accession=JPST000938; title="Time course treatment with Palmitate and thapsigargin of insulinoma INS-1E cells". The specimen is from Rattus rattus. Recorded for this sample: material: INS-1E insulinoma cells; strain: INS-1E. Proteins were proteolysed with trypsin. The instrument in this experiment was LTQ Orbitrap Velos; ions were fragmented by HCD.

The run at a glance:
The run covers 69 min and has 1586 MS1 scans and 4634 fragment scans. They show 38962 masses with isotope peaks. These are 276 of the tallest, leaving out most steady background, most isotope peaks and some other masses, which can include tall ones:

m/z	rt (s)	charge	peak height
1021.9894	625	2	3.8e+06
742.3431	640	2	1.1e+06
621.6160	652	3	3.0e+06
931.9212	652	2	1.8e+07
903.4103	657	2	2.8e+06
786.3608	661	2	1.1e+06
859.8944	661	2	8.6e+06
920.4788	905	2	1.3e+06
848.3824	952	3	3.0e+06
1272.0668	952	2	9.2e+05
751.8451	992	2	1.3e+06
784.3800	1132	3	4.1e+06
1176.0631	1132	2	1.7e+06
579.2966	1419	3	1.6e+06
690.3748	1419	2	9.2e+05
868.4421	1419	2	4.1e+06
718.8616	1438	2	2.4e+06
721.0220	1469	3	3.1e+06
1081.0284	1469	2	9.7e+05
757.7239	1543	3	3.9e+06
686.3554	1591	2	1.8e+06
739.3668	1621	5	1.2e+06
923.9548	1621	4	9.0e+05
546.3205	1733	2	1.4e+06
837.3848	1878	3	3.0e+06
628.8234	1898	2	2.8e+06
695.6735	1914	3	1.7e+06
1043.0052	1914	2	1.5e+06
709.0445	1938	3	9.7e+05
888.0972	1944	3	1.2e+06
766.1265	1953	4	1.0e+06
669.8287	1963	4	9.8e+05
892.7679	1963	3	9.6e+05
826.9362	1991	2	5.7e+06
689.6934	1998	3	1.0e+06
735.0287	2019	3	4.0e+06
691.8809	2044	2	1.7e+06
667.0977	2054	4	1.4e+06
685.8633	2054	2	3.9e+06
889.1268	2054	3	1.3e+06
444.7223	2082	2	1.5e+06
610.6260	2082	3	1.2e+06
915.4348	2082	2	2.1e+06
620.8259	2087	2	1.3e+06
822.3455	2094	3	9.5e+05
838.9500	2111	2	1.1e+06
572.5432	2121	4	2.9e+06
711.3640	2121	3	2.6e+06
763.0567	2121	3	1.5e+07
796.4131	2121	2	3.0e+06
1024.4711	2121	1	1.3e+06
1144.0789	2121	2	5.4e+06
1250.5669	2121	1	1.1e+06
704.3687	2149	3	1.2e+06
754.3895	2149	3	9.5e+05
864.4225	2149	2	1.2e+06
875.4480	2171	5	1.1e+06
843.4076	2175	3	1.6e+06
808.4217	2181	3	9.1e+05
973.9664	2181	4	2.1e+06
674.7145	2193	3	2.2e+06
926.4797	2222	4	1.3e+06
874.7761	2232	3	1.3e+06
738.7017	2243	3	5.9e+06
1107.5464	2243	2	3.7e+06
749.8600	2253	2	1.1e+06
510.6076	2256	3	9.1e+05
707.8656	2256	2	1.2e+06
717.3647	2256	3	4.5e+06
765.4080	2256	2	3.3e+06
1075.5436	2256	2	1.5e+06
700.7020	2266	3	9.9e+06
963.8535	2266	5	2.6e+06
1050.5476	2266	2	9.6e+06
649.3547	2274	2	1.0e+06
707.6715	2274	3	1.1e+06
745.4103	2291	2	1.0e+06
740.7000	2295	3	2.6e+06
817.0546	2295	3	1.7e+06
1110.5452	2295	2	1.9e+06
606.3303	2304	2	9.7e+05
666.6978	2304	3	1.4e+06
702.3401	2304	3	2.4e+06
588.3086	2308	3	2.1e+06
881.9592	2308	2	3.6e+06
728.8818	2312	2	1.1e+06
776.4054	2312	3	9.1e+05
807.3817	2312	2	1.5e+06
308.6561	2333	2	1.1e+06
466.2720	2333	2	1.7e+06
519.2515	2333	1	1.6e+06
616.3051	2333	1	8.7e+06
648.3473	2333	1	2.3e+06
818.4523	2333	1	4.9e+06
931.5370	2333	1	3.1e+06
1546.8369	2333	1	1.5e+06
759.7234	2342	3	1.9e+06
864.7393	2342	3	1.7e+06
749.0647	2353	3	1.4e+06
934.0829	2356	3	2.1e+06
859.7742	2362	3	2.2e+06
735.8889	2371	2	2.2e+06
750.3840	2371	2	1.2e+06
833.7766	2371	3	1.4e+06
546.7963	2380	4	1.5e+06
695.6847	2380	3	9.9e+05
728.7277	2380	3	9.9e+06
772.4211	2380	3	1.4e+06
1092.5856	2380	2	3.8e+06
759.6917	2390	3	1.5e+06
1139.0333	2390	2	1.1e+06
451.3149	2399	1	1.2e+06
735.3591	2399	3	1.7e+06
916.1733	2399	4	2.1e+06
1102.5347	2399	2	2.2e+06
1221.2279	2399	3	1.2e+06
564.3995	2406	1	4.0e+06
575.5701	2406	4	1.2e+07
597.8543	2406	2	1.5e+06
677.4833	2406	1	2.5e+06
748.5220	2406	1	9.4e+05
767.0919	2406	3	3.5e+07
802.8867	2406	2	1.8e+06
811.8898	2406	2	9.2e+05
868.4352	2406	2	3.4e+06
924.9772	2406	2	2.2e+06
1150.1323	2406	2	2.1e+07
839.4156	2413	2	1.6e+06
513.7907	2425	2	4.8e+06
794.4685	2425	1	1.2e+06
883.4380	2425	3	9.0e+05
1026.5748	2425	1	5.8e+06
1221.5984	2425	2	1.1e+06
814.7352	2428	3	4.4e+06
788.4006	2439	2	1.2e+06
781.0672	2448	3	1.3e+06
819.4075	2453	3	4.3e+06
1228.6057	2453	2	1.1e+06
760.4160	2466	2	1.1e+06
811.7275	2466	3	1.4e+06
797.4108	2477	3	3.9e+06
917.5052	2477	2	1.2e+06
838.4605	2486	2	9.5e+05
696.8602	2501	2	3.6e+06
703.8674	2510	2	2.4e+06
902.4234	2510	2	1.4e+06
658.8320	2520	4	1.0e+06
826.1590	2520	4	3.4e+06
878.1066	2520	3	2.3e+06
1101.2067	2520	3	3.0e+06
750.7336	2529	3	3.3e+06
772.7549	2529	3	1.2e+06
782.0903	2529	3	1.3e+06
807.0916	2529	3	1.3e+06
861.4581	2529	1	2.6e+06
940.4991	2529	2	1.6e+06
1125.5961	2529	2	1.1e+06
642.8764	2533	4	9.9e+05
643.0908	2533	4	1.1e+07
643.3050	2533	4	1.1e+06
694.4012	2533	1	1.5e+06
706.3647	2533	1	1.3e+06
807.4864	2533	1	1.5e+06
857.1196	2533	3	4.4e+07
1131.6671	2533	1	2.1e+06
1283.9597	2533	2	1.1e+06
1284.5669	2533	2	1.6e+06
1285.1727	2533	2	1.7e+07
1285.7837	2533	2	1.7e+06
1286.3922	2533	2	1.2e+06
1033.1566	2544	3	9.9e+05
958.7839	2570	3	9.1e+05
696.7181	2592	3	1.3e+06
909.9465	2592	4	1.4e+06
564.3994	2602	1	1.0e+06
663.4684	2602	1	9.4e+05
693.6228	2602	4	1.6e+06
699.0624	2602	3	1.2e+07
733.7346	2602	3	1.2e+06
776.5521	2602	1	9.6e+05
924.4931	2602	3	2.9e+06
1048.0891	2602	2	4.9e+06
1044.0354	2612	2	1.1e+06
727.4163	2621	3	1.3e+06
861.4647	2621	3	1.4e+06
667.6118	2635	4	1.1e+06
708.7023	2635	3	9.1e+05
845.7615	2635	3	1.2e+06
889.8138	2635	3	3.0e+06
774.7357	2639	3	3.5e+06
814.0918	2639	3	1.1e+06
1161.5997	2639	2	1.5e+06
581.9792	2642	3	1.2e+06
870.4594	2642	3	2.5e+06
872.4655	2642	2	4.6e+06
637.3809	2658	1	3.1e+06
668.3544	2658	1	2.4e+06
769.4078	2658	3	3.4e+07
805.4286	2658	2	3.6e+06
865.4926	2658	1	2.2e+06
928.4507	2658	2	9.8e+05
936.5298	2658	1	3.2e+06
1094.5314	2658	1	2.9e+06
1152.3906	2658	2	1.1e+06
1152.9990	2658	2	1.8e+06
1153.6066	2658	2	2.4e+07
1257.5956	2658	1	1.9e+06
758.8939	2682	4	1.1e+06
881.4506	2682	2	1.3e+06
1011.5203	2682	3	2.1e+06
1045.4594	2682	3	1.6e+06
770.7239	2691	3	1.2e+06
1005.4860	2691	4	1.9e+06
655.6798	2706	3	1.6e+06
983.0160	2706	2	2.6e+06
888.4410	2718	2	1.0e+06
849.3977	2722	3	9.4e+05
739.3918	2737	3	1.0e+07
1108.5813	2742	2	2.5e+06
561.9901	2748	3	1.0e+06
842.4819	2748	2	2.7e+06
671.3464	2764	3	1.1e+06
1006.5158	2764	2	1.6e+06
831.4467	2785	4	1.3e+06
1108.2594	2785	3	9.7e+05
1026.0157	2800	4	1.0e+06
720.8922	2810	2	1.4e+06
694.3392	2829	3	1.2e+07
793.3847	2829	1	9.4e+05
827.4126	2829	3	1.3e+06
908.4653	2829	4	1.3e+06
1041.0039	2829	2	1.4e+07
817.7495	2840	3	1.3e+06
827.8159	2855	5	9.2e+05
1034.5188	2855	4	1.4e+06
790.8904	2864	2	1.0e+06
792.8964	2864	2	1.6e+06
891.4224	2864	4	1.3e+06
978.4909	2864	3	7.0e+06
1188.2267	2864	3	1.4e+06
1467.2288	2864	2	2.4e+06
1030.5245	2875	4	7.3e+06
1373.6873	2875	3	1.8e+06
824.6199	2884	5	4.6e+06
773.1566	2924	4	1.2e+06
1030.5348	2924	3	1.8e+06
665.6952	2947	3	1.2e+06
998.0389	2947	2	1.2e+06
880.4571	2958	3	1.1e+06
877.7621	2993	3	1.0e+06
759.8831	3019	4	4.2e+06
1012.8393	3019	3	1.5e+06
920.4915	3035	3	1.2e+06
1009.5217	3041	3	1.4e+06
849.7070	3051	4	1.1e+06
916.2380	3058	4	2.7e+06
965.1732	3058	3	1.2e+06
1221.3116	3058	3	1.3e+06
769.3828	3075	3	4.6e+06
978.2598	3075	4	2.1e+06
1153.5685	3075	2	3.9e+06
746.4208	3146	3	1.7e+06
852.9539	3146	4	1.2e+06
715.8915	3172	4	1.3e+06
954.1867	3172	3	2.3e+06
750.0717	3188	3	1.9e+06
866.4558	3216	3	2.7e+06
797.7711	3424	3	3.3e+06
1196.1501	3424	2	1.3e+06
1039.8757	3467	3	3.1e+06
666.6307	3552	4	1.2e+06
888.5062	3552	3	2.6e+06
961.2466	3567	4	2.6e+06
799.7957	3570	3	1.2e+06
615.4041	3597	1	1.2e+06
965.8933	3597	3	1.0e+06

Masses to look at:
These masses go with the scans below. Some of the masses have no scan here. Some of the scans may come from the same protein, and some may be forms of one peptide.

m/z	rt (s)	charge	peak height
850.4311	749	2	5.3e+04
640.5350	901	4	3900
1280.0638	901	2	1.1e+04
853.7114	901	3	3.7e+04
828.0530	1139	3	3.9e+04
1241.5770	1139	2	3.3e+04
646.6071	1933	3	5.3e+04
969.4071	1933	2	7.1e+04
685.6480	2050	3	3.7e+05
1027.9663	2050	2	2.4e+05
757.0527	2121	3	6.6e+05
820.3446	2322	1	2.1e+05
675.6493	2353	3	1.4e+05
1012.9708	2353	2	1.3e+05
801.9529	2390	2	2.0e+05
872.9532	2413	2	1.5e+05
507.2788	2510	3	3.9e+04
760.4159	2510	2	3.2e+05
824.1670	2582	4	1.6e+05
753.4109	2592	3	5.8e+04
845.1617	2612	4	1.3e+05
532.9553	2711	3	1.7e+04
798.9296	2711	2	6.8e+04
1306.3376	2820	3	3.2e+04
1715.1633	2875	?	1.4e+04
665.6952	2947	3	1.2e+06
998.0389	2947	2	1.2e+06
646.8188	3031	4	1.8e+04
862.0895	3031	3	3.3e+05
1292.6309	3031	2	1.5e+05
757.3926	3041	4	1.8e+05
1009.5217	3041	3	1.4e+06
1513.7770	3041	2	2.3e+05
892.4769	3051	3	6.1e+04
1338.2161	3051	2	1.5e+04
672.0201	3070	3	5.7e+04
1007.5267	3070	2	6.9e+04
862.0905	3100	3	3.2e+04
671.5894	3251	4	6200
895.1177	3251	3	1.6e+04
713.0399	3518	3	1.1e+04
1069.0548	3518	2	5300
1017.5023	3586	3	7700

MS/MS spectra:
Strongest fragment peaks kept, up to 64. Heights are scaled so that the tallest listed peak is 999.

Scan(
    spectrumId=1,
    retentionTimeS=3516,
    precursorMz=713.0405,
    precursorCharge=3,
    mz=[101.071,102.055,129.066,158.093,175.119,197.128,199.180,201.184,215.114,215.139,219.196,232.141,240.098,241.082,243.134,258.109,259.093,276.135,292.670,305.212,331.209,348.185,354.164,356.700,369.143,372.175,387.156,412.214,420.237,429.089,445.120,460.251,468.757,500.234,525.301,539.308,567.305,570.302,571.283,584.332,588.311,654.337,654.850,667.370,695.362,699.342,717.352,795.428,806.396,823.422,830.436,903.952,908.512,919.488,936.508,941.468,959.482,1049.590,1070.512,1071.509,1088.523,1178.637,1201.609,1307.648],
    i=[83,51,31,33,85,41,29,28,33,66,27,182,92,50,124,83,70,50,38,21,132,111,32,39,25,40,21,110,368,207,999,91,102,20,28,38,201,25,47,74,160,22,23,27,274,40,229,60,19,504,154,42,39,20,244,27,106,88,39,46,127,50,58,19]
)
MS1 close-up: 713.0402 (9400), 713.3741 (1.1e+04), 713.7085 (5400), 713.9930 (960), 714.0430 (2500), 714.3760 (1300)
Ranked matches: {"(itraq8)-DFQQLLEELEQEVGR": 0.99}
Source protein: 2-oxoglutarate and iron-dependent oxygenase domain containing 2 (Ogfod2, A0ABK0LFE4, Rattus norvegicus)
Peaks accounted for: y(1) 175.119, y(2) 232.141, y(3) 331.209, y(4) 460.251, y(5) 588.311, y(6) 717.352, y(7) 830.436, y(8) 959.482, y(9) 1088.523, y(10) 1201.609, b(1) 420.237, b(2) 567.305, b(3) 695.362, b(4) 823.422, b(5) 936.508, b(6) 1049.590, b(7) 1178.637, y(1)-NH3 158.093, y(2)-NH3 215.114, y(5)-H2O 570.302, y(5)-NH3 571.283, y(6)-H2O 699.342, y(8)-H2O 941.468, y(9)-H2O 1070.512, y(9)-NH3 1071.509, b(4)-NH3 806.396, b(5)-NH3 919.488, a(2) 539.308, a(3) 667.370, a(4) 795.428, a(5) 908.512, int LE-CO 215.139, int EQ-H2O 240.098, int EE-H2O 241.082, int LE 243.134, int EQ 258.109, int EE 259.093, int FQ 276.135, int LEE-H2O 354.164, int EQE-H2O 369.143, int LEE 372.175, int EQE 387.156, int ELEQ 500.234, imm. Q 101.071, imm. E 102.055, cleaved tag 305.212

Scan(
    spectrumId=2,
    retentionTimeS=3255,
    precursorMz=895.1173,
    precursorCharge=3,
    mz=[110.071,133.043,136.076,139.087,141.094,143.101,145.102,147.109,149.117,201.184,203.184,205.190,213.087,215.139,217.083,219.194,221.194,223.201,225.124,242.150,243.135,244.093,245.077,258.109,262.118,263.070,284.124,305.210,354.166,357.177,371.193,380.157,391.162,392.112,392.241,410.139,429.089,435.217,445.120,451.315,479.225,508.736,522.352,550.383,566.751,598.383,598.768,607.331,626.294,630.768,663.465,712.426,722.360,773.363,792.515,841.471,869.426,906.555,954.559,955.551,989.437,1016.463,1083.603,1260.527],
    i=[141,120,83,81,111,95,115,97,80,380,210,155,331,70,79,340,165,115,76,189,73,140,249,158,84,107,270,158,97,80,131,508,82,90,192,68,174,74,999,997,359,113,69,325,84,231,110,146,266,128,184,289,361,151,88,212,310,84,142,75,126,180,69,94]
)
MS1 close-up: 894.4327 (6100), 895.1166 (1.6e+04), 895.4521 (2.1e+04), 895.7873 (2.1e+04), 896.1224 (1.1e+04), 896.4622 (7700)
Ranked matches: {"(itraq8)-SSQDFM(ox)DEVLQELENFK(itraq8)": 0.99}
Source protein: RAB, member of RAS oncogene family like 2 (Rabl2, A0A0G2QC52, Rattus norvegicus)
Peaks accounted for: y(1) 451.315, y(2) 598.383, y(3) 712.426, y(4) 841.471, y(5) 954.559, y(6) 1083.603, b(1) 392.241, b(3) 607.331, b(4) 722.360, b(5) 869.426, b(6) 1016.463, b(8) 1260.527, int LEN 357.177, int LQE 371.193, int QDF 391.162, int M(ox)DE 392.112, int DFM(ox) 410.139, cleaved tag 305.210, y(5) 13C 955.551

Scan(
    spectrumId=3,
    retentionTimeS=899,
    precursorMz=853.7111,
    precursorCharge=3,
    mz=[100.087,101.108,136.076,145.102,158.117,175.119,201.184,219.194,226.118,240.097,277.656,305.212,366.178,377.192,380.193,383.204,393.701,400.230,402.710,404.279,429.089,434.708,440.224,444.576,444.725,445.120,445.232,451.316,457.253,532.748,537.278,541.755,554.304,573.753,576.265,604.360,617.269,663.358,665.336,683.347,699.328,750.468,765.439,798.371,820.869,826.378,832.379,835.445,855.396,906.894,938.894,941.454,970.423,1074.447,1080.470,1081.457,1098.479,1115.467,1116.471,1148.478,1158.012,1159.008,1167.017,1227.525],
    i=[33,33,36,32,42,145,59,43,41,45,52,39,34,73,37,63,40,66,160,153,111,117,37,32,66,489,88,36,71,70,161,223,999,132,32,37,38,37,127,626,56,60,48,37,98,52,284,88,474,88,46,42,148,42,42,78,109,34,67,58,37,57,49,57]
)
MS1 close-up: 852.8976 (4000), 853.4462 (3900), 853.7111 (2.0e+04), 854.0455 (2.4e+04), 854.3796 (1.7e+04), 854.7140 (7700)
Ranked matches: {"(itraq8)-M(diox)REDYDSVEQDGDEPGPQR": 0.90}
Source protein: RNA-binding protein 8A (Rbm8a, Q27W01, Rattus norvegicus)
Peaks accounted for: y(1) 175.119, y(3) 400.230, y(4) 457.253, y(5) 554.304, y(5)++ 277.656, y(6) 683.347, y(7) 798.371, y(8) 855.396, y(9) 970.423, y(10) 1098.479, y(11) 1227.525, b(3)++ 377.192, b(4)++ 434.708, b(6)++ 573.753, b(7)++ 617.269, b(13)++ 938.894, y(3)-NH3 383.204, y(4)-NH3 440.224, y(5)-NH3 537.278, y(6)-H2O 665.336, y(10)-NH3 1081.457, int PQ 226.118, int PGPQ 380.193, imm. Y 136.076, cleaved tag 305.212

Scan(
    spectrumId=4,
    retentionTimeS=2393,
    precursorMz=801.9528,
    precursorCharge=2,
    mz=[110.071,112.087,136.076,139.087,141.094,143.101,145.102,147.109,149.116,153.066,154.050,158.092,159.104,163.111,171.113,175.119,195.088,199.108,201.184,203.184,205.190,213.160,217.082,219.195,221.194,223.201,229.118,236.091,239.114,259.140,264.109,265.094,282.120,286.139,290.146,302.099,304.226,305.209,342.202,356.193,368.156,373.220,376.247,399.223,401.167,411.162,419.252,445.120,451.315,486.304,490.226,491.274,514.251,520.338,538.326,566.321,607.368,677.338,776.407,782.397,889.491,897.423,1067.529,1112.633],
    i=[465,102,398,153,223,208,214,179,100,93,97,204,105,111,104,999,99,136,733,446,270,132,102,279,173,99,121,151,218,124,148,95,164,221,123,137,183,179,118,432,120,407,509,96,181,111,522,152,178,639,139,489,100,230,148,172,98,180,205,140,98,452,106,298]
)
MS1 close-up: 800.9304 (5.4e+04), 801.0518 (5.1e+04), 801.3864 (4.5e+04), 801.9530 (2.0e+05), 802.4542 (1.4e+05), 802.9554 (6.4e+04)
Ranked matches: {"(itraq8)-AN(deam)GEVIVEIPTR": 0.99}
Source protein: Neuroendocrine convertase 1 (Pcsk1, P28840, Rattus norvegicus)
Peaks accounted for: y(1) 175.119, y(3) 373.220, y(4) 486.304, y(10) 1112.633, b(1) 376.247, b(2) 491.274, b(4) 677.338, b(5) 776.407, b(6) 889.491, y(1)-NH3 158.092, y(2)-NH3 259.140, y(3)-NH3 356.193, int GEV 286.139, int N(deam)GE 302.099, int EVI 342.202, int GEVI 399.223, int N(deam)GEV 401.167, imm. R-NH3 112.087, cleaved tag 305.209

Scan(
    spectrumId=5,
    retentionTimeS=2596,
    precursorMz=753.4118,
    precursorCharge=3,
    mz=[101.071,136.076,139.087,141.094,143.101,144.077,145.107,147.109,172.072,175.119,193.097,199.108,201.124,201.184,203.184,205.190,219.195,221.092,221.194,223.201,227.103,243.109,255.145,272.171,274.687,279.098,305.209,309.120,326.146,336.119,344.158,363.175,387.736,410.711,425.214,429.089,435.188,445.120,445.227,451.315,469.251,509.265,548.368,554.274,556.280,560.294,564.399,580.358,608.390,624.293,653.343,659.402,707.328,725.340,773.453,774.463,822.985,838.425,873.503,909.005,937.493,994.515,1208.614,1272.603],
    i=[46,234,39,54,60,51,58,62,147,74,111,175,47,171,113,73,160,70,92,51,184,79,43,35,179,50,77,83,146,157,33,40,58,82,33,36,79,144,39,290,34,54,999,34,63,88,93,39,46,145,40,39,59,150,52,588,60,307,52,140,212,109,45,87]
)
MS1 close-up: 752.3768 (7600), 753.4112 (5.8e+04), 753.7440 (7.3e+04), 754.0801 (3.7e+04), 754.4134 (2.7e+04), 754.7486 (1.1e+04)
Ranked matches: {"(itraq8)-GM(ox)DTLVGYDLVPEPK(itraq8)": 0.99}
Source protein: Cytochrome c oxidase subunit 5A, mitochondrial (Cox5a, P11240, Rattus norvegicus) (or a close relative)
Peaks accounted for: y(1) 451.315, y(2) 548.368, y(2)++ 274.687, y(4) 774.463, y(4)++ 387.736, b(2) 509.265, b(3) 624.293, b(4) 725.340, b(5) 838.425, b(6) 937.493, b(7) 994.515, b(9) 1272.603, y(3)-H2O 659.402, b(3)-CH4SO 560.294, b(4)-H2O 707.328, b(6)-CH4SO 873.503, b(9)-CH4SO 1208.614, int GY-CO 193.097, int PE-CO 199.108, int GY 221.092, int PE 227.103, int YD 279.098, int GYD 336.119, int VGYD 435.188, imm. Y 136.076, cleaved tag 305.209

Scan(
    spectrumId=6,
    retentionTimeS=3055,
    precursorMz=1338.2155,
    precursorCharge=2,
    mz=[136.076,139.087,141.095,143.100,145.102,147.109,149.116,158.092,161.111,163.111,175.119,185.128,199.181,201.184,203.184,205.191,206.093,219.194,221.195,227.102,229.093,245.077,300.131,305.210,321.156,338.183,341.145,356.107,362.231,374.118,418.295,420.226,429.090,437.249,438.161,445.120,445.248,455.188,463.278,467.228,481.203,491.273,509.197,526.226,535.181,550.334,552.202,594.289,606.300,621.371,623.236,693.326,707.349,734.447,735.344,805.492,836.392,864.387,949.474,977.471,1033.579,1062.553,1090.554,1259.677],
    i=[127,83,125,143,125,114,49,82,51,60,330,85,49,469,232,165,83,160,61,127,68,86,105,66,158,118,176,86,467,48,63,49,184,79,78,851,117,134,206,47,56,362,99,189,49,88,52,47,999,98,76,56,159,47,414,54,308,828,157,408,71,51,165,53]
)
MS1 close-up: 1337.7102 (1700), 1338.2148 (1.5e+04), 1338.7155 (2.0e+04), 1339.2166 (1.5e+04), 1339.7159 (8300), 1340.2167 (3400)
Ranked matches: {"(itraq8)-GEDEELLIVNPENNALALVYR": 0.99}
Source protein: Prolyl 3-hydroxylase OGFOD1 (Ogfod1, A0ABK0M6J4, Rattus norvegicus)
Peaks accounted for: y(1) 175.119, y(2) 338.183, y(3) 437.249, y(4) 550.334, y(5) 621.371, y(6) 734.447, y(7) 805.492, y(9) 1033.579, y(11) 1259.677, b(1) 362.231, b(2) 491.273, b(3) 606.300, b(4) 735.344, b(5) 864.387, b(6) 977.471, b(7) 1090.554, y(1)-NH3 158.092, y(2)-NH3 321.156, y(3)-NH3 420.226, a(2) 463.278, a(4) 707.349, a(5) 836.392, a(6) 949.474, a(7) 1062.553, int AL 185.128, int PE 227.102, int NN 229.093, int ED 245.077, int NNA 300.131, int NPE 341.145, int EDE-H2O 356.107, int EDE 374.118, int NPEN 455.188, int PENNA 526.226, imm. Y 136.076, cleaved tag 305.210

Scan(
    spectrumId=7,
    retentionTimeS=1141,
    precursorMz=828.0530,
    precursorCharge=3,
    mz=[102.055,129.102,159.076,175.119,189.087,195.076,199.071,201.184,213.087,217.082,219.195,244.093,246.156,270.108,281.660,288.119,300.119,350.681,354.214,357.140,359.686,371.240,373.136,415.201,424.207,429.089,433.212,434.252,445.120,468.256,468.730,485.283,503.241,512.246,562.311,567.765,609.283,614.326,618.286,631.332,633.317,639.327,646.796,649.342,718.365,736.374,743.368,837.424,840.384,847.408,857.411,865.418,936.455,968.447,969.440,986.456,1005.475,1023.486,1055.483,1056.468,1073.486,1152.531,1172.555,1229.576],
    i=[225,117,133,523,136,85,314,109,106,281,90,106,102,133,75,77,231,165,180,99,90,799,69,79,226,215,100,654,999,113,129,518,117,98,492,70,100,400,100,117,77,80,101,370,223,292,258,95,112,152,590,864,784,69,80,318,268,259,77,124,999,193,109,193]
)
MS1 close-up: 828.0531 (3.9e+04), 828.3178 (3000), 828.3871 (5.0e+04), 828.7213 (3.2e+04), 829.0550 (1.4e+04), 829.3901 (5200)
Ranked matches: {"(itraq8)-EQSSEASETGVSENEENPVR": 0.99}
Source protein: Sister chromatid cohesion protein PDS5 homolog A (Pds5a, A4L9P7, Rattus norvegicus)
Peaks accounted for: y(1) 175.119, y(3) 371.240, y(4) 485.283, y(5) 614.326, y(6) 743.368, y(7) 857.411, y(8) 986.456, y(9) 1073.486, y(10) 1172.555, y(11) 1229.576, b(1) 434.252, b(2) 562.311, b(3) 649.342, b(4) 736.374, b(5) 865.418, b(6) 936.455, b(7) 1023.486, b(8) 1152.531, y(3)-NH3 354.214, y(4)-NH3 468.256, y(7)-NH3 840.384, y(8)-H2O 968.447, y(9)-H2O 1055.483, y(9)-NH3 1056.468, b(3)-H2O 631.332, b(4)-H2O 718.365, b(5)-H2O 847.408, b(7)-H2O 1005.475, a(5) 837.424, int AS 159.076, int SE-CO 189.087, int SE-H2O 199.071, int SE 217.082, int EN 244.093, int SEA-H2O 270.108, int SEA 288.119, int ENE 373.136, imm. E 102.055, y(8)-H2O 13C 969.440

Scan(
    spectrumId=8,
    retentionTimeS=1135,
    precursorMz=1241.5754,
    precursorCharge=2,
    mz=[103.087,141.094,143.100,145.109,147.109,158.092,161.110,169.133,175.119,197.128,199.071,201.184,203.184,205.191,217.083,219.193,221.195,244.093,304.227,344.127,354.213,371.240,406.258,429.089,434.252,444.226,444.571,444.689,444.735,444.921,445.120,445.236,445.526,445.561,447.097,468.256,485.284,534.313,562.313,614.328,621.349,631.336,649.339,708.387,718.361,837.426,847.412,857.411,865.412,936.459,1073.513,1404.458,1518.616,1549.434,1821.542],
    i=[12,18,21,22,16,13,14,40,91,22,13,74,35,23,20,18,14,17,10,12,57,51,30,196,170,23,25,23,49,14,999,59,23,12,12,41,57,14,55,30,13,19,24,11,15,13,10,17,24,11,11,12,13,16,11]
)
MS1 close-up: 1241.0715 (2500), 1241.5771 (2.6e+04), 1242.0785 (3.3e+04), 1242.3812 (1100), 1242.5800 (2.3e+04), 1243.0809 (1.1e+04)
The same neutral mass as scan 7, at another charge and at about the same time. The peaks in common include scan 7's b(3), b(5), b(6), y(1), y(3), y(4), y(5) and y(7).
Ranked matches: {"(itraq8)-EQSSEASETGVSENEENPVR": 0.99}
Source protein: Sister chromatid cohesion protein PDS5 homolog A (Pds5a, A4L9P7, Rattus norvegicus)
Peaks accounted for: y(1) 175.119, y(3) 371.240, y(4) 485.284, y(5) 614.328, y(7) 857.411, b(1) 434.252, b(2) 562.313, b(3) 649.339, b(5) 865.412, b(6) 936.459, y(1)-NH3 158.092, y(3)-NH3 354.213, y(4)-NH3 468.256, b(3)-H2O 631.336, b(4)-H2O 718.361, b(5)-H2O 847.412, a(1) 406.258, a(2) 534.313, a(3) 621.349, a(5) 837.426

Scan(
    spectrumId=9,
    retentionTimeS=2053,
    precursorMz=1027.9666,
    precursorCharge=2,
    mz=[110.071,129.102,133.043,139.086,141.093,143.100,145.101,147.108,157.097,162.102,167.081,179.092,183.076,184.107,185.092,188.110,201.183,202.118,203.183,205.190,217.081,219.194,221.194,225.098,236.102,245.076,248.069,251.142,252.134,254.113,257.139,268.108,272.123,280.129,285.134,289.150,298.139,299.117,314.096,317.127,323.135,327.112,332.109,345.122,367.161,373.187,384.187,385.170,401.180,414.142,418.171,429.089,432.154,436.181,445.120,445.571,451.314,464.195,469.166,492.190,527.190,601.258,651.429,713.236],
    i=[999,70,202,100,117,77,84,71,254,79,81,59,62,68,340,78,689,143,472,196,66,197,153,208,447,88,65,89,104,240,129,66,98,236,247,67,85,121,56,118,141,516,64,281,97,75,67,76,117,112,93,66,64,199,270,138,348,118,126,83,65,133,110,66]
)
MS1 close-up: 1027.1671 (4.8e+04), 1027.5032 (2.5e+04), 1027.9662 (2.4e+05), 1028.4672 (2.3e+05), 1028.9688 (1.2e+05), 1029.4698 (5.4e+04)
Ranked matches: {"(ac)-ASPSC(cam)FHSEDEDSLK(itraq8)": 0.90}
Source protein: cAMP-dependent protein kinase type I-beta regulatory subunit (Prkar1b, P81377, Rattus norvegicus)
Peaks accounted for: y(1) 451.314, y(3) 651.429, b(3) 298.139, b(4) 385.170, b(2)-H2O 183.076, b(3)-H2O 280.129, b(4)-H2O 367.161, b(5)-H2O 527.190, imm. H 110.071, imm. C(cam) 133.043

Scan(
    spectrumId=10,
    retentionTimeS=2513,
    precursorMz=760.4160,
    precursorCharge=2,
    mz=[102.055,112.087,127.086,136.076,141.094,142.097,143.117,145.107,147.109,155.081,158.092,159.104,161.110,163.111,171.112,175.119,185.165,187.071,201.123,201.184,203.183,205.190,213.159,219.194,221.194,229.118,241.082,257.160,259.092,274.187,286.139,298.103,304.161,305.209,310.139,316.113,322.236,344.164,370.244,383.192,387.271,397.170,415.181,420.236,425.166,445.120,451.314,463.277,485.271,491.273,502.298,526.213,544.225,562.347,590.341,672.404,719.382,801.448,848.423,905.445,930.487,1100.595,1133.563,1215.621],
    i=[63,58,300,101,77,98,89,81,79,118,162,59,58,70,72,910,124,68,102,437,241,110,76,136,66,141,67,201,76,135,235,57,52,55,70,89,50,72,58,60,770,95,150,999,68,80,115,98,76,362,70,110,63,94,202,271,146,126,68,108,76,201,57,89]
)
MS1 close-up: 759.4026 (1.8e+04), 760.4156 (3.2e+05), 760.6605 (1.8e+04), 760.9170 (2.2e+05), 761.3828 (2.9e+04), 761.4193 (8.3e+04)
Ranked matches: {"(itraq8)-DAVEEGLDIVR": 0.99}
Source protein: Guanylyl cyclase C (Gucy2c, P23897, Rattus norvegicus)
Peaks accounted for: y(1) 175.119, y(2) 274.187, y(3) 387.271, y(4) 502.298, y(6) 672.404, y(7) 801.448, y(8) 930.487, y(10) 1100.595, b(1) 420.236, b(2) 491.273, b(3) 590.341, b(4) 719.382, b(5) 848.423, b(6) 905.445, b(8) 1133.563, y(1)-NH3 158.092, y(2)-NH3 257.160, y(3)-NH3 370.244, y(4)-NH3 485.271, a(2) 463.277, a(3) 562.347, int AV-CO 143.117, int AV 171.112, int IV-CO 185.165, int EG 187.071, int VE-CO 201.123, int IV 213.159, int VE 229.118, int EE-H2O 241.082, int EE 259.092, int GLD 286.139, int EEG-H2O 298.103, int EEG 316.113, int VEEG 415.181, imm. E 102.055, imm. R-NH3 112.087, cleaved tag 305.209

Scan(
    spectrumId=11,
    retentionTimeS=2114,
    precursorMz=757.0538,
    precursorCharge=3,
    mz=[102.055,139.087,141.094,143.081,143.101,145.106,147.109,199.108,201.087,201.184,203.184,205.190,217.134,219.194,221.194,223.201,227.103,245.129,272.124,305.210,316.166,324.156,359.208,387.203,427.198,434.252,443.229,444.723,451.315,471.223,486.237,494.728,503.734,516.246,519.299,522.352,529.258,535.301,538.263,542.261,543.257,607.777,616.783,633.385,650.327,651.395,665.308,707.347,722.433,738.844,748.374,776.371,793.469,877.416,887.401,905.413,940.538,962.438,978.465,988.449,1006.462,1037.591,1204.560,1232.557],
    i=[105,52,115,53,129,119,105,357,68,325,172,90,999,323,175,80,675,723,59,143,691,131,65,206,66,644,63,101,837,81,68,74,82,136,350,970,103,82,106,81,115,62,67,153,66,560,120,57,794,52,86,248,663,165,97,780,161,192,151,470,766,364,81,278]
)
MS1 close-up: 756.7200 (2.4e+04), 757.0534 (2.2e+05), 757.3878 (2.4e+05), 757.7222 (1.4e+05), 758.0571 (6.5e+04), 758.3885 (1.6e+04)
Ranked matches: unknown

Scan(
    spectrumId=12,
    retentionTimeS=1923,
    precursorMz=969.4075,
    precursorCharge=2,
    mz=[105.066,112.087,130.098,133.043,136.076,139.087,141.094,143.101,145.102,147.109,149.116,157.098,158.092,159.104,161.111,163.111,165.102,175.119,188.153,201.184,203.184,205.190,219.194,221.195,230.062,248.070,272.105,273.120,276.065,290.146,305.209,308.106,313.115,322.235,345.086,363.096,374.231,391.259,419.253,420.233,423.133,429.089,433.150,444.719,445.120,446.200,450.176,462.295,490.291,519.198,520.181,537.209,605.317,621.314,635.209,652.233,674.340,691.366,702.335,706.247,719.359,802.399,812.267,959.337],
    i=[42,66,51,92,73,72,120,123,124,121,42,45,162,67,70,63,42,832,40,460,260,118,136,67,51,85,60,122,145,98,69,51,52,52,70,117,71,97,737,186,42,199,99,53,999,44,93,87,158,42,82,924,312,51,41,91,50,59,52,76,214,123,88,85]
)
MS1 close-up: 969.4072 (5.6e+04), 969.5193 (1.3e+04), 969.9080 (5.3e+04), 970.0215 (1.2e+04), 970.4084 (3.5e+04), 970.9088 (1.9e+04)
Ranked matches: {"(itraq8)-NADNM(ox)LFC(cam)DSC(cam)DR": 0.99}
Source protein: Histone acetyltransferase KAT6A (Kat6a, Q5TKR9, Rattus norvegicus)
Peaks accounted for: y(1) 175.119, y(2) 290.146, y(3) 450.176, y(4) 537.209, y(5) 652.233, y(6) 812.267, y(7) 959.337, b(1) 419.253, b(2) 490.291, b(3) 605.317, b(4) 719.359, y(1)-NH3 158.092, y(2)-NH3 273.120, y(3)-NH3 433.150, y(4)-H2O 519.198, y(4)-NH3 520.181, y(5)-NH3 635.209, b(4)-NH3 702.335, b(5)-CH4SO 802.399, a(1) 391.259, a(2) 462.295, a(4) 691.366, int SC(cam)-H2O 230.062, int SC(cam) 248.070, int C(cam)D 276.065, int FC(cam) 308.106, int C(cam)DS-H2O 345.086, int C(cam)DS 363.096, int FC(cam)D 423.133, imm. R-NH3 112.087, imm. C(cam) 133.043, cleaved tag 305.209

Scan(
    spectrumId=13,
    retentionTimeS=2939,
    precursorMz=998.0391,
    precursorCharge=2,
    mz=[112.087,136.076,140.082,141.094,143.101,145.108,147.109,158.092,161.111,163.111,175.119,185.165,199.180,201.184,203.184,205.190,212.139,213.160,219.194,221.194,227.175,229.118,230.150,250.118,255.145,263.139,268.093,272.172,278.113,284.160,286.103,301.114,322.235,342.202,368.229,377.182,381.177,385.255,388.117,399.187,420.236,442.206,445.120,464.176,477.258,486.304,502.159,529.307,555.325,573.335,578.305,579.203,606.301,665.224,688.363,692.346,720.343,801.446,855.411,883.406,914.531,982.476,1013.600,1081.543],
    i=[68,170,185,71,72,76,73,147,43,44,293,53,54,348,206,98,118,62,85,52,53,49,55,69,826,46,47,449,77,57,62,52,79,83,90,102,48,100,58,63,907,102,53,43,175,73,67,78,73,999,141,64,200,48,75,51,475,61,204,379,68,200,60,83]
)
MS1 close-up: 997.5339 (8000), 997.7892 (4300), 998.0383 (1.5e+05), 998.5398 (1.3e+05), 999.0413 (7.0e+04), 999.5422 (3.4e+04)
Ranked matches: {"(itraq8)-DGENYVVLLDSTLPR": 0.99}
Source protein: Nodal modulator 1 (Nomo1, D3ZSA9, Rattus norvegicus)
Peaks accounted for: y(1) 175.119, y(2) 272.172, y(3) 385.255, y(4) 486.304, y(5) 573.335, y(6) 688.363, y(7) 801.446, y(8) 914.531, y(9) 1013.600, b(1) 420.236, b(2) 477.258, b(3) 606.301, b(4) 720.343, b(5) 883.406, b(6) 982.476, b(7) 1081.543, y(1)-NH3 158.092, y(2)-NH3 255.145, y(3)-NH3 368.229, y(5)-H2O 555.325, a(3) 578.305, a(4) 692.346, a(5) 855.411, int VL-CO 185.165, int LL-CO 199.180, int VL 213.160, int LL 227.175, int LD 229.118, int NY-CO 250.118, int YV 263.139, int NY 278.113, int GEN 301.114, int LLD 342.202, int NYV 377.182, int GENY 464.176, imm. R-NH3 112.087, imm. Y 136.076

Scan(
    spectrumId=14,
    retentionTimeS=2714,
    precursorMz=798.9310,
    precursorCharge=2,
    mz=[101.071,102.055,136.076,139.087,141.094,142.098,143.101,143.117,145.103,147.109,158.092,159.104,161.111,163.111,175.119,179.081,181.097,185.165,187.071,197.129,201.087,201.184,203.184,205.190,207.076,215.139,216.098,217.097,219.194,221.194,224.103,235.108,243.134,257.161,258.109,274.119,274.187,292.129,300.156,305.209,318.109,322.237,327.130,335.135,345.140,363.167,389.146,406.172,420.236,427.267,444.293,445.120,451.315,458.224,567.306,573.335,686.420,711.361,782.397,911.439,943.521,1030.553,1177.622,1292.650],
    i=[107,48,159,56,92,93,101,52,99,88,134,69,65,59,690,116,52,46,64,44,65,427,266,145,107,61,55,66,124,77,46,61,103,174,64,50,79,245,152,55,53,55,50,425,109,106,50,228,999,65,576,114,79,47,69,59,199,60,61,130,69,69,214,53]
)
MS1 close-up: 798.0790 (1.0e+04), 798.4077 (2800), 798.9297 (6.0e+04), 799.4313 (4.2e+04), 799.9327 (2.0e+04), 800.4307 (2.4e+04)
Ranked matches: {"(itraq8)-N(deam)FSGAELEGLVR": 0.99}
Source protein: Vesicle-fusing ATPase (Nsf, Q9QUL6, Rattus norvegicus)
Peaks accounted for: y(1) 175.119, y(2) 274.187, y(4) 444.293, y(5) 573.335, y(6) 686.420, y(9) 943.521, y(10) 1030.553, y(11) 1177.622, b(1) 420.236, b(2) 567.306, b(4) 711.361, b(5) 782.397, b(6) 911.439, y(1)-NH3 158.092, y(2)-NH3 257.161, y(4)-NH3 427.267, int EG 187.071, int AE 201.087, int EL-CO 215.139, int SGA 216.098, int FS-H2O 217.097, int FS 235.108, int EL 243.134, int GAE 258.109, int FSG-H2O 274.119, int FSG 292.129, int LEG 300.156, int SGAE 345.140, int FSGA 363.167, imm. E 102.055, cleaved tag 305.209

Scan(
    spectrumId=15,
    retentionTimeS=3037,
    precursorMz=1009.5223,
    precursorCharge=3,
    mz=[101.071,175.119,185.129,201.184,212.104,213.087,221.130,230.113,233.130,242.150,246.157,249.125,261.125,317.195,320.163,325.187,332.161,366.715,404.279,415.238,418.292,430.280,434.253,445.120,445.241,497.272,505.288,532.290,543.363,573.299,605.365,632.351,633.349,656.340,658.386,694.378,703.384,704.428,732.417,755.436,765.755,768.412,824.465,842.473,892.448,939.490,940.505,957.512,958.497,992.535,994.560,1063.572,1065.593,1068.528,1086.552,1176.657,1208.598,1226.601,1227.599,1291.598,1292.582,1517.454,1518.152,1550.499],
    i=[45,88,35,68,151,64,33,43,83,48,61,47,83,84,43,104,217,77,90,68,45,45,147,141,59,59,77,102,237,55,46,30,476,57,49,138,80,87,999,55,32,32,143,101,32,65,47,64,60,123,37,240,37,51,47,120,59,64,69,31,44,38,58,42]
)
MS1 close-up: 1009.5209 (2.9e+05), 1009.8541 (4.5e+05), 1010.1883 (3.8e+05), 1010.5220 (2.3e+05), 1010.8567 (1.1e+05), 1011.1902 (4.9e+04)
Ranked matches: {"(itraq8)-EAQVPYALQTFAIGM(ox)EDSPDLLAAR": 0.99}
Source protein: Asparagine synthetase [glutamine-hydrolyzing] (Asns, P49088, Rattus norvegicus)
Peaks accounted for: y(1) 175.119, y(2) 246.157, y(3) 317.195, y(4) 430.280, y(5) 543.363, y(6) 658.386, y(7) 755.436, y(8) 842.473, y(9) 957.512, y(10) 1086.552, b(1) 434.253, b(2) 505.288, b(3) 633.349, b(4) 732.417, b(6) 992.535, b(7) 1063.572, b(8) 1176.657, y(8)-H2O 824.465, y(9)-H2O 939.490, y(10)-H2O 1068.528, y(12)-CH4SO 1226.601, a(3) 605.365, a(4) 704.428, int AL 185.129, int QT-H2O 212.104, int PD 213.087, int TF-CO 221.130, int QT 230.113, int PY-CO 233.130, int LQ 242.150, int TF 249.125, int PY 261.125, int TFA 320.163, int QVP 325.187, int PYA 332.161, int PYAL 445.241, int PYALQ 573.299, imm. Q 101.071, y(9)-H2O 13C 940.505, y(12)-CH4SO 13C 1227.599

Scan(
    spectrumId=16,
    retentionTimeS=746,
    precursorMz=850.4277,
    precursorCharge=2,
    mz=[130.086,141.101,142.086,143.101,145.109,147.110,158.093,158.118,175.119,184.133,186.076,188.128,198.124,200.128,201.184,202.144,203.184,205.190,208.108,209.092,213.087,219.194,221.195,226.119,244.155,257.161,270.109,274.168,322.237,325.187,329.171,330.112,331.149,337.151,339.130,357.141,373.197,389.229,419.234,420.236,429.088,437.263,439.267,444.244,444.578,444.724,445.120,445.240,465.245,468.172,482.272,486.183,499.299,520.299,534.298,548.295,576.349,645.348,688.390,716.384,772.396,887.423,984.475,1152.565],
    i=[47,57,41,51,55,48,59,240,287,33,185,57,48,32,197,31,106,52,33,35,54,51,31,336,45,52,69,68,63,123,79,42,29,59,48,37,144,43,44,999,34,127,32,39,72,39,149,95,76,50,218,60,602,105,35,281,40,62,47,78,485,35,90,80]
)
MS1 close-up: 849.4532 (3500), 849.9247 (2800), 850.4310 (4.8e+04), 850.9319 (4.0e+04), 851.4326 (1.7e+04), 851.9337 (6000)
Ranked matches: {"(itraq8)-DQPAPDGSEPQVR": 0.99}
Source protein: Diphthine methyltransferase (Dph7, D4A1S8, Rattus norvegicus)
Peaks accounted for: y(1) 175.119, y(4) 499.299, y(7) 772.396, y(8) 887.423, y(9) 984.475, y(11) 1152.565, b(1) 420.236, b(2) 548.295, b(3) 645.348, b(4) 716.384, y(1)-NH3 158.093, y(2)-NH3 257.161, y(4)-NH3 482.272, a(2) 520.299, a(4) 688.390, int QP-CO 198.124, int PD 213.087, int QP 226.119, int PDG 270.109, int PQV 325.187, int PDGS 357.141, int PDGSE 486.183

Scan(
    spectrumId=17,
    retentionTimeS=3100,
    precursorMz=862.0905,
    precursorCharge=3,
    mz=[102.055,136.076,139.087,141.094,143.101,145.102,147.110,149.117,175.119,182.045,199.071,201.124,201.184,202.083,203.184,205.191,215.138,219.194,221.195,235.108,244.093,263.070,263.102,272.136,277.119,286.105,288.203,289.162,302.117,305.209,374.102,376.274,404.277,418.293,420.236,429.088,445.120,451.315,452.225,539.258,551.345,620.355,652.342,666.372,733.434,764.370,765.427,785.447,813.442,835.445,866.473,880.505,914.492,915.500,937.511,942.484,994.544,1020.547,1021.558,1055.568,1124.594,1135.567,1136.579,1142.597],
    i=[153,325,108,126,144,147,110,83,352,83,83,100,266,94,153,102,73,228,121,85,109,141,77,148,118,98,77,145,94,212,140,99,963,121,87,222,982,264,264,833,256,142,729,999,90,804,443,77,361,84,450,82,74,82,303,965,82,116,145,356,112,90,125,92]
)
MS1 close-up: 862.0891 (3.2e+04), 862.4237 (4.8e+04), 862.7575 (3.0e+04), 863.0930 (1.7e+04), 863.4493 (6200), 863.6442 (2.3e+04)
Ranked matches: {"(itraq8)-VFDFELSNEDM(ox)ATLLSYNR": 0.99}
Source protein: Aldo-keto reductase family 1 member B1 (Akr1b1, P07943, Rattus norvegicus)
Peaks accounted for: y(1) 175.119, y(2) 289.162, y(3) 452.225, y(4) 539.258, y(5) 652.342, y(6) 765.427, y(7) 866.473, y(8) 937.511, b(1) 404.277, b(2) 551.345, b(3) 666.372, b(4) 813.442, b(5) 942.484, b(6) 1055.568, b(7) 1142.597, y(2)-NH3 272.136, y(9)-CH4SO 1020.547, y(10)-CH4SO 1135.567, b(7)-H2O 1124.594, a(4) 785.447, a(5) 914.492, int LS 201.124, int SN 202.083, int TL 215.138, int FD-CO 235.108, int NE 244.093, int DM(ox) 263.070, int FD 263.102, int FE 277.119, imm. E 102.055, imm. Y 136.076, cleaved tag 305.209, a(5) 13C 915.500, y(9)-CH4SO 13C 1021.558, y(10)-CH4SO 13C 1136.579

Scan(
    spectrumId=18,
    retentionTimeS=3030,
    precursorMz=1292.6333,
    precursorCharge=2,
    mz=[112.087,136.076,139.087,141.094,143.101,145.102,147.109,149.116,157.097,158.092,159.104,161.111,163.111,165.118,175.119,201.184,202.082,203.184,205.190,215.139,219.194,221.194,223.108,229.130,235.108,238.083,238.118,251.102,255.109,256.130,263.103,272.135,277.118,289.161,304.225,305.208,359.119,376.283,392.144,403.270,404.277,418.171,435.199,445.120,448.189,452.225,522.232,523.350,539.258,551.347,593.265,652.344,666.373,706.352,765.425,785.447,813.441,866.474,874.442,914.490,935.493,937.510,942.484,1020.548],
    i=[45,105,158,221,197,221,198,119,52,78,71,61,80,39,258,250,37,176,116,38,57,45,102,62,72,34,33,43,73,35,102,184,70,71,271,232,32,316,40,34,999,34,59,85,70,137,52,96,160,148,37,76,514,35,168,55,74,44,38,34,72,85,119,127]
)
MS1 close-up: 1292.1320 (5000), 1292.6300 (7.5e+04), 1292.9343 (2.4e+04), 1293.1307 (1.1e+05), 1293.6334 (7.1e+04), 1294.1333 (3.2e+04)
The same neutral mass as scan 17, at another charge. The peaks in common include scan 17's y(1), y(2), y(3), y(4), y(5), y(6), y(7) and y(8).
Ranked matches: {"(itraq8)-VFDFELSNEDM(ox)ATLLSYNR": 0.99}
Source protein: Aldo-keto reductase family 1 member B1 (Akr1b1, P07943, Rattus norvegicus)
Peaks accounted for: y(1) 175.119, y(2) 289.161, y(3) 452.225, y(4) 539.258, y(5) 652.344, y(6) 765.425, y(7) 866.474, y(8) 937.510, b(1) 404.277, b(2) 551.347, b(3) 666.373, b(4) 813.441, b(5) 942.484, y(1)-NH3 158.092, y(2)-NH3 272.135, y(3)-NH3 435.199, y(4)-NH3 522.232, y(9)-CH4SO 1020.548, a(1) 376.283, a(2) 523.350, a(4) 785.447, a(5) 914.490, int SN 202.082, int TL 215.139, int SY-CO 223.108, int FD-CO 235.108, int SY 251.102, int FD 263.103, int FE 277.118, int NED 359.119, int DFE 392.144, imm. R-NH3 112.087, imm. Y 136.076, cleaved tag 305.208

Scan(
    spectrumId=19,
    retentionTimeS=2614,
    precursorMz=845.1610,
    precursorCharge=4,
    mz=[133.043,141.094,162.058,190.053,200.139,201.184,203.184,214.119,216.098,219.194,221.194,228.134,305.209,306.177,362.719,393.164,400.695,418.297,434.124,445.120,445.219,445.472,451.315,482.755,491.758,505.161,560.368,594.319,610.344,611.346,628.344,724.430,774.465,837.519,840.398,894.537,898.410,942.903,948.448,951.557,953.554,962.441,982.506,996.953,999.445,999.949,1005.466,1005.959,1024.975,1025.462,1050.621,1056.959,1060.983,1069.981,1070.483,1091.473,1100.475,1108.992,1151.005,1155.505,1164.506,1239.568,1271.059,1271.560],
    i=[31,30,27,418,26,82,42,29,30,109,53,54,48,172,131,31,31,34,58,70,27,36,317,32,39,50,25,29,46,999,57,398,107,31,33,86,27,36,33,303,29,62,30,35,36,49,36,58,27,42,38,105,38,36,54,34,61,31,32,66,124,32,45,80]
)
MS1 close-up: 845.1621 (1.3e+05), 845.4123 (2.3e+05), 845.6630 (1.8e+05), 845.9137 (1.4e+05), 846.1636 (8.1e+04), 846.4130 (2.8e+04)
Ranked matches: {"(ac)-M(ox)EDAGEDASIHRLEGTNLDSQVGGLIC(cam)K(itraq8)": 0.99}
Source protein: RNA helicase (Dhx38, D4A321, Rattus norvegicus)
Peaks accounted for: y(1) 451.315, y(2) 611.346, y(2)++ 306.177, y(3) 724.430, y(3)++ 362.719, y(4) 837.519, y(5) 894.537, y(6) 951.557, y(7) 1050.621, b(1) 190.053, b(3) 434.124, b(4) 505.161, b(17)++ 942.903, b(18)++ 999.445, b(19)++ 1056.959, b(20)++ 1100.475, b(21)++ 1164.506, b(24)++ 1271.059, y(2)-NH3 594.319, b(20)-H2O++ 1091.473, b(21)-H2O++ 1155.505, a(1) 162.058, int NL-CO 200.139, int VGG 214.119, int TN 216.098, int NL 228.134, imm. C(cam) 133.043, cleaved tag 305.209, b(18)++ 13C 999.949, b(24)++ 13C 1271.560

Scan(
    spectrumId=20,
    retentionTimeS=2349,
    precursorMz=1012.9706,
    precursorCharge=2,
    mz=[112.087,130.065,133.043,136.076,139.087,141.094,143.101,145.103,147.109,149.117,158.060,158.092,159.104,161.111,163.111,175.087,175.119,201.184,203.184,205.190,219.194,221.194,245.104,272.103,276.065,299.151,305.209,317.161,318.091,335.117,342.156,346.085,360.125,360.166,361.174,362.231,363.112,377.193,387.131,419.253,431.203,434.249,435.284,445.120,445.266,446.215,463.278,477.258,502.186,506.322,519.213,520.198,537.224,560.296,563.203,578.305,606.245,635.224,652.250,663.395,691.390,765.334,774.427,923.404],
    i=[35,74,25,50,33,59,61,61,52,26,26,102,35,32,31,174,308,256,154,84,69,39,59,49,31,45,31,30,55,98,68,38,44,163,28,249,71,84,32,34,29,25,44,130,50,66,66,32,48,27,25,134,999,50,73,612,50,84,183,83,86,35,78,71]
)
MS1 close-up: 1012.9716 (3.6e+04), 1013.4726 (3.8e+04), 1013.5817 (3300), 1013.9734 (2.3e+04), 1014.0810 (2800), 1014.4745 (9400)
Ranked matches: {"(itraq8)-GTDIM(ox)YTGTLDC(cam)W(ox)R": 0.90}
Source protein: ADP/ATP translocase 2 (Slc25a5, Q09073, Rattus norvegicus)
Peaks accounted for: y(1) 175.119, y(2) 377.193, y(3) 537.224, y(4) 652.250, y(5) 765.334, y(7) 923.404, b(1) 362.231, b(2) 463.278, b(3) 578.305, b(4) 691.390, y(1)-NH3 158.092, y(2)-NH3 360.166, y(3)-H2O 519.213, y(3)-NH3 520.198, y(4)-NH3 635.224, b(2)-H2O 445.266, b(3)-H2O 560.296, b(5)-CH4SO 774.427, a(2) 435.284, a(4) 663.395, int DC(cam) 276.065, int C(cam)W(ox)-CO 335.117, int C(cam)W(ox) 363.112, imm. R-NH3 112.087, imm. C(cam) 133.043, imm. Y 136.076, cleaved tag 305.209, y(2)-NH3 13C 361.174

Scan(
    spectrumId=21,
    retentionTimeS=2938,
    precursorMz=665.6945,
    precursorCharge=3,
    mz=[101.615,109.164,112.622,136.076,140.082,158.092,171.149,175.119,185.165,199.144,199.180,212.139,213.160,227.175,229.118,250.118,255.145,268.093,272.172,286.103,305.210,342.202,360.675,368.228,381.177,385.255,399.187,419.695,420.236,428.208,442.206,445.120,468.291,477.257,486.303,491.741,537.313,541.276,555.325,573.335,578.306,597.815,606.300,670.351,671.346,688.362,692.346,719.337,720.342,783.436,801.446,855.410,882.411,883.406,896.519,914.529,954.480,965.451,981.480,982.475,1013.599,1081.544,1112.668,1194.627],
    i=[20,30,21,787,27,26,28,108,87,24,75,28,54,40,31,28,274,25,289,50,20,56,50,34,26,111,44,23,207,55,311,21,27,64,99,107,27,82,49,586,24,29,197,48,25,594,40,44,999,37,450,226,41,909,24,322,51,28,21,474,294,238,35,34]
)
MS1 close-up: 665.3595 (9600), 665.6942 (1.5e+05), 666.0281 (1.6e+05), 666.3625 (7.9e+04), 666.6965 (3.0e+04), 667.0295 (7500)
The same neutral mass as scan 13, at another charge and at about the same time. The peaks in common include scan 13's y(2), y(3), y(4), y(5), y(6), y(7), y(8) and y(9).
Ranked matches: {"(itraq8)-DGENYVVLLDSTLPR": 0.99}
Source protein: Nodal modulator 1 (Nomo1, D3ZSA9, Rattus norvegicus)
Peaks accounted for: y(1) 175.119, y(2) 272.172, y(3) 385.255, y(4) 486.303, y(5) 573.335, y(6) 688.362, y(7) 801.446, y(8) 914.529, y(9) 1013.599, y(10) 1112.668, b(1) 420.236, b(2) 477.257, b(3) 606.300, b(4) 720.342, b(5) 883.406, b(6) 982.475, b(7) 1081.544, b(8) 1194.627, y(1)-NH3 158.092, y(2)-NH3 255.145, y(3)-NH3 368.228, y(4)-H2O 468.291, y(5)-H2O 555.325, y(6)-H2O 670.351, y(7)-H2O 783.436, y(8)-H2O 896.519, b(6)-NH3 965.451, a(3) 578.306, a(4) 692.346, a(5) 855.410, a(6) 954.480, int VV-CO 171.149, int VL-CO 185.165, int VV 199.144, int LL-CO 199.180, int VL 213.160, int LL 227.175, int LD 229.118, int LLD 342.202, imm. Y 136.076, cleaved tag 305.210, y(6)-H2O 13C 671.346

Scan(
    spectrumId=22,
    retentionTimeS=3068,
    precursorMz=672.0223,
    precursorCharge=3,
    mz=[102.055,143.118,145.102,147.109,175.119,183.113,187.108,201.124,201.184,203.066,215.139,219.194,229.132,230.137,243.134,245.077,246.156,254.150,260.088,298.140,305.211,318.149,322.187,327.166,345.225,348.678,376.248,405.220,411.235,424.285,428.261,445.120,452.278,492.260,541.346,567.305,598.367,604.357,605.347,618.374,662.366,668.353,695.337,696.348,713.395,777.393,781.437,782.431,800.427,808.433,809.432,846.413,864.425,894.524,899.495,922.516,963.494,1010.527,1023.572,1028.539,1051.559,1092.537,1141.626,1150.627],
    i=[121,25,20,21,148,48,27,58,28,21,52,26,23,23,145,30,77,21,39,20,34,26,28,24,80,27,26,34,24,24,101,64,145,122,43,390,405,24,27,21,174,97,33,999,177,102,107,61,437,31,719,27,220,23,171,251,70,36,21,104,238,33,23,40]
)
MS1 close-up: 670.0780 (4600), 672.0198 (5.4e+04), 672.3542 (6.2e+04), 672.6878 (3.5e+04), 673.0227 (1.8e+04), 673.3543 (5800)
Ranked matches: {"(itraq8)-FDEILEVSDGIM(ox)VAR": 0.99}
Source protein: Pyruvate kinase PKLR (Pklr, P12928, Rattus norvegicus)
Peaks accounted for: y(1) 175.119, y(2) 246.156, y(3) 345.225, y(4) 492.260, y(5) 605.347, y(6) 662.366, y(7) 777.393, y(8) 864.425, y(9) 963.494, y(10) 1092.537, b(1) 452.278, b(2) 567.305, b(3) 696.348, b(4) 809.432, b(5) 922.516, b(6) 1051.559, b(7) 1150.627, y(2)-NH3 229.132, y(4)-CH4SO 428.261, y(5)-CH4SO 541.346, y(6)-CH4SO 598.367, y(7)-CH4SO 713.395, y(8)-CH4SO 800.427, y(8)-H2O 846.413, y(9)-CH4SO 899.495, y(10)-CH4SO 1028.539, y(11)-CH4SO 1141.626, a(1) 424.285, a(3) 668.353, a(4) 781.437, a(5) 894.524, a(6) 1023.572, int VS 187.108, int SD 203.066, int EI-CO 215.139, int EI 243.134, int DE 245.077, int SDG 260.088, int GIM(ox) 318.149, imm. E 102.055, cleaved tag 305.211, a(4) 13C 782.431

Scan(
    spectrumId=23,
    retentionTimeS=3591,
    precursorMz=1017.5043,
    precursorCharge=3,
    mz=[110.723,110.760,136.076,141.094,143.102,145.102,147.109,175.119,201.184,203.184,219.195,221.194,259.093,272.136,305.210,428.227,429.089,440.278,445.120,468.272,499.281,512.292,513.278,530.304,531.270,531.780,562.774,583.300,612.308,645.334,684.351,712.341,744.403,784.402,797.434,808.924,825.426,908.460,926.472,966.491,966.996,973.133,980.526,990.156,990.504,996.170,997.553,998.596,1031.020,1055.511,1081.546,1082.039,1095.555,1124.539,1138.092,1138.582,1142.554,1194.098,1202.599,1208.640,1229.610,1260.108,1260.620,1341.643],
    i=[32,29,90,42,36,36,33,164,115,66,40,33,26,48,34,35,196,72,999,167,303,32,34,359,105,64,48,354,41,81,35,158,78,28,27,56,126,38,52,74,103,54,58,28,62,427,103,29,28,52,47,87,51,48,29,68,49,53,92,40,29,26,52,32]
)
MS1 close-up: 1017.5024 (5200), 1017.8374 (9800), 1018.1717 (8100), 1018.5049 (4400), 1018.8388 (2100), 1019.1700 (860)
Ranked matches: {"(itraq8)-YDELTESVEEYVLDM(ox)LRDQLNR": 0.98}
Source protein: Integrator complex subunit 1 (Ints1, F1M8D7, Rattus norvegicus)
Peaks accounted for: y(1) 175.119, y(4) 530.304, y(5) 645.334, y(8)++ 531.270, b(1) 468.272, b(2) 583.300, b(3) 712.341, b(4) 825.426, b(5) 926.472, b(6) 1055.511, b(7) 1142.554, y(2)-NH3 272.136, y(4)-H2O 512.292, y(4)-NH3 513.278, y(6)-NH3 784.402, y(8)-CH4SO 997.553, y(8)-CH4SO++ 499.281, b(5)-H2O 908.460, b(7)-H2O 1124.539, a(1) 440.278, a(3) 684.351, a(4) 797.434, p-CH4SO+++ 996.170, imm. Y 136.076, cleaved tag 305.210, y(8)++ 13C 531.780

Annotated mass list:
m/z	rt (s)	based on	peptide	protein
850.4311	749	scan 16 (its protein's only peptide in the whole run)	(itraq8)-DQPAPDGSEPQVR	Dph7 (rests on one peptide)
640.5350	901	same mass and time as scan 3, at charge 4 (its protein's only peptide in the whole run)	(itraq8)-M(diox)REDYDSVEQDGDEPGPQR	Rbm8a (rests on one peptide)
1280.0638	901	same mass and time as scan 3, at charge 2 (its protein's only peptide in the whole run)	(itraq8)-M(diox)REDYDSVEQDGDEPGPQR	Rbm8a (rests on one peptide)
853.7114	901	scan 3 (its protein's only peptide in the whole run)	(itraq8)-M(diox)REDYDSVEQDGDEPGPQR	Rbm8a (rests on one peptide)
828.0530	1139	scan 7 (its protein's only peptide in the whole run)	(itraq8)-EQSSEASETGVSENEENPVR	Pds5a (rests on one peptide)
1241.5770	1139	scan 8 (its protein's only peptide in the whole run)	(itraq8)-EQSSEASETGVSENEENPVR	Pds5a (rests on one peptide)
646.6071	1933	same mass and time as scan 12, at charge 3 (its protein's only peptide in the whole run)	(itraq8)-NADNM(ox)LFC(cam)DSC(cam)DR	Kat6a (rests on one peptide)
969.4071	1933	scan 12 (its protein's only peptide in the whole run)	(itraq8)-NADNM(ox)LFC(cam)DSC(cam)DR	Kat6a (rests on one peptide)
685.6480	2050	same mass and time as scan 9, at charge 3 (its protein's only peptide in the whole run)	(ac)-ASPSC(cam)FHSEDEDSLK(itraq8)	Prkar1b (rests on one peptide)
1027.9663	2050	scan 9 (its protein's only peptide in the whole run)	(ac)-ASPSC(cam)FHSEDEDSLK(itraq8)	Prkar1b (rests on one peptide)
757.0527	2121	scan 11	unknown	-
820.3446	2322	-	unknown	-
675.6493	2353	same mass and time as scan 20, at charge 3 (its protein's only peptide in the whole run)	(itraq8)-GTDIM(ox)YTGTLDC(cam)W(ox)R	Slc25a5 (rests on one peptide)
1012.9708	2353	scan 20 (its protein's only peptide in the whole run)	(itraq8)-GTDIM(ox)YTGTLDC(cam)W(ox)R	Slc25a5 (rests on one peptide)
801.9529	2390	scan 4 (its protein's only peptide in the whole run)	(itraq8)-AN(deam)GEVIVEIPTR	Pcsk1 (rests on one peptide)
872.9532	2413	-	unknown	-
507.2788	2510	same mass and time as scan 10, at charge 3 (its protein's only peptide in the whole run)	(itraq8)-DAVEEGLDIVR	Gucy2c (rests on one peptide)
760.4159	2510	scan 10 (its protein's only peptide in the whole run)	(itraq8)-DAVEEGLDIVR	Gucy2c (rests on one peptide)
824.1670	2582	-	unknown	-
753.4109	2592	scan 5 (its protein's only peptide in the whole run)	(itraq8)-GM(ox)DTLVGYDLVPEPK(itraq8)	Cox5a (or a close relative) (rests on one peptide)
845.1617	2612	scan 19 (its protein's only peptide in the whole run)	(ac)-M(ox)EDAGEDASIHRLEGTNLDSQVGGLIC(cam)K(itraq8)	Dhx38 (rests on one peptide)
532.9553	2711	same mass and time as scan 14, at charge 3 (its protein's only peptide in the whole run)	(itraq8)-N(deam)FSGAELEGLVR	Nsf (rests on one peptide)
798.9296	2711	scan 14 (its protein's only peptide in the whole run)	(itraq8)-N(deam)FSGAELEGLVR	Nsf (rests on one peptide)
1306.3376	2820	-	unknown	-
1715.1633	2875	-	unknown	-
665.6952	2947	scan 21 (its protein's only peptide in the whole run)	(itraq8)-DGENYVVLLDSTLPR	Nomo1 (rests on one peptide)
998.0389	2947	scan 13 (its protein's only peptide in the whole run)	(itraq8)-DGENYVVLLDSTLPR	Nomo1 (rests on one peptide)
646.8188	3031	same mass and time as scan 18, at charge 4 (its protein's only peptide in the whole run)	(itraq8)-VFDFELSNEDM(ox)ATLLSYNR	Akr1b1 (rests on one peptide)
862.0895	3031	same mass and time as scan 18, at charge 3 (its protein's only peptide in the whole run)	(itraq8)-VFDFELSNEDM(ox)ATLLSYNR	Akr1b1 (rests on one peptide)
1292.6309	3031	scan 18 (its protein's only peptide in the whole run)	(itraq8)-VFDFELSNEDM(ox)ATLLSYNR	Akr1b1 (rests on one peptide)
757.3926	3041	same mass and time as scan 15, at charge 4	(itraq8)-EAQVPYALQTFAIGM(ox)EDSPDLLAAR	Asns
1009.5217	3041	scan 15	(itraq8)-EAQVPYALQTFAIGM(ox)EDSPDLLAAR	Asns
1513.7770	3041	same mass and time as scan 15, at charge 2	(itraq8)-EAQVPYALQTFAIGM(ox)EDSPDLLAAR	Asns
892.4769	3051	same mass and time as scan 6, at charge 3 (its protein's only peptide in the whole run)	(itraq8)-GEDEELLIVNPENNALALVYR	Ogfod1 (rests on one peptide)
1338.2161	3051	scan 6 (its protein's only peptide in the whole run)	(itraq8)-GEDEELLIVNPENNALALVYR	Ogfod1 (rests on one peptide)
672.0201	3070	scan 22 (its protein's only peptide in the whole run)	(itraq8)-FDEILEVSDGIM(ox)VAR	Pklr (rests on one peptide)
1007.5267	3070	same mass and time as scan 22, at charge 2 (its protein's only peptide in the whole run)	(itraq8)-FDEILEVSDGIM(ox)VAR	Pklr (rests on one peptide)
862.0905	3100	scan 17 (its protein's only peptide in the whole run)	(itraq8)-VFDFELSNEDM(ox)ATLLSYNR	Akr1b1 (rests on one peptide)
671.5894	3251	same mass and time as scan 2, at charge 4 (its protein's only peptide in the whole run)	(itraq8)-SSQDFM(ox)DEVLQELENFK(itraq8)	Rabl2 (rests on one peptide)
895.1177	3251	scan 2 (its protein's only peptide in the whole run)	(itraq8)-SSQDFM(ox)DEVLQELENFK(itraq8)	Rabl2 (rests on one peptide)
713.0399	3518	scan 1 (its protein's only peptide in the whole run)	(itraq8)-DFQQLLEELEQEVGR	Ogfod2 (rests on one peptide)
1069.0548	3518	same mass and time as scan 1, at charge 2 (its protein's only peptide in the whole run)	(itraq8)-DFQQLLEELEQEVGR	Ogfod2 (rests on one peptide)
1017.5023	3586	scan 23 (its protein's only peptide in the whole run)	(itraq8)-YDELTESVEEYVLDM(ox)LRDQLNR	Ints1 (rests on one peptide)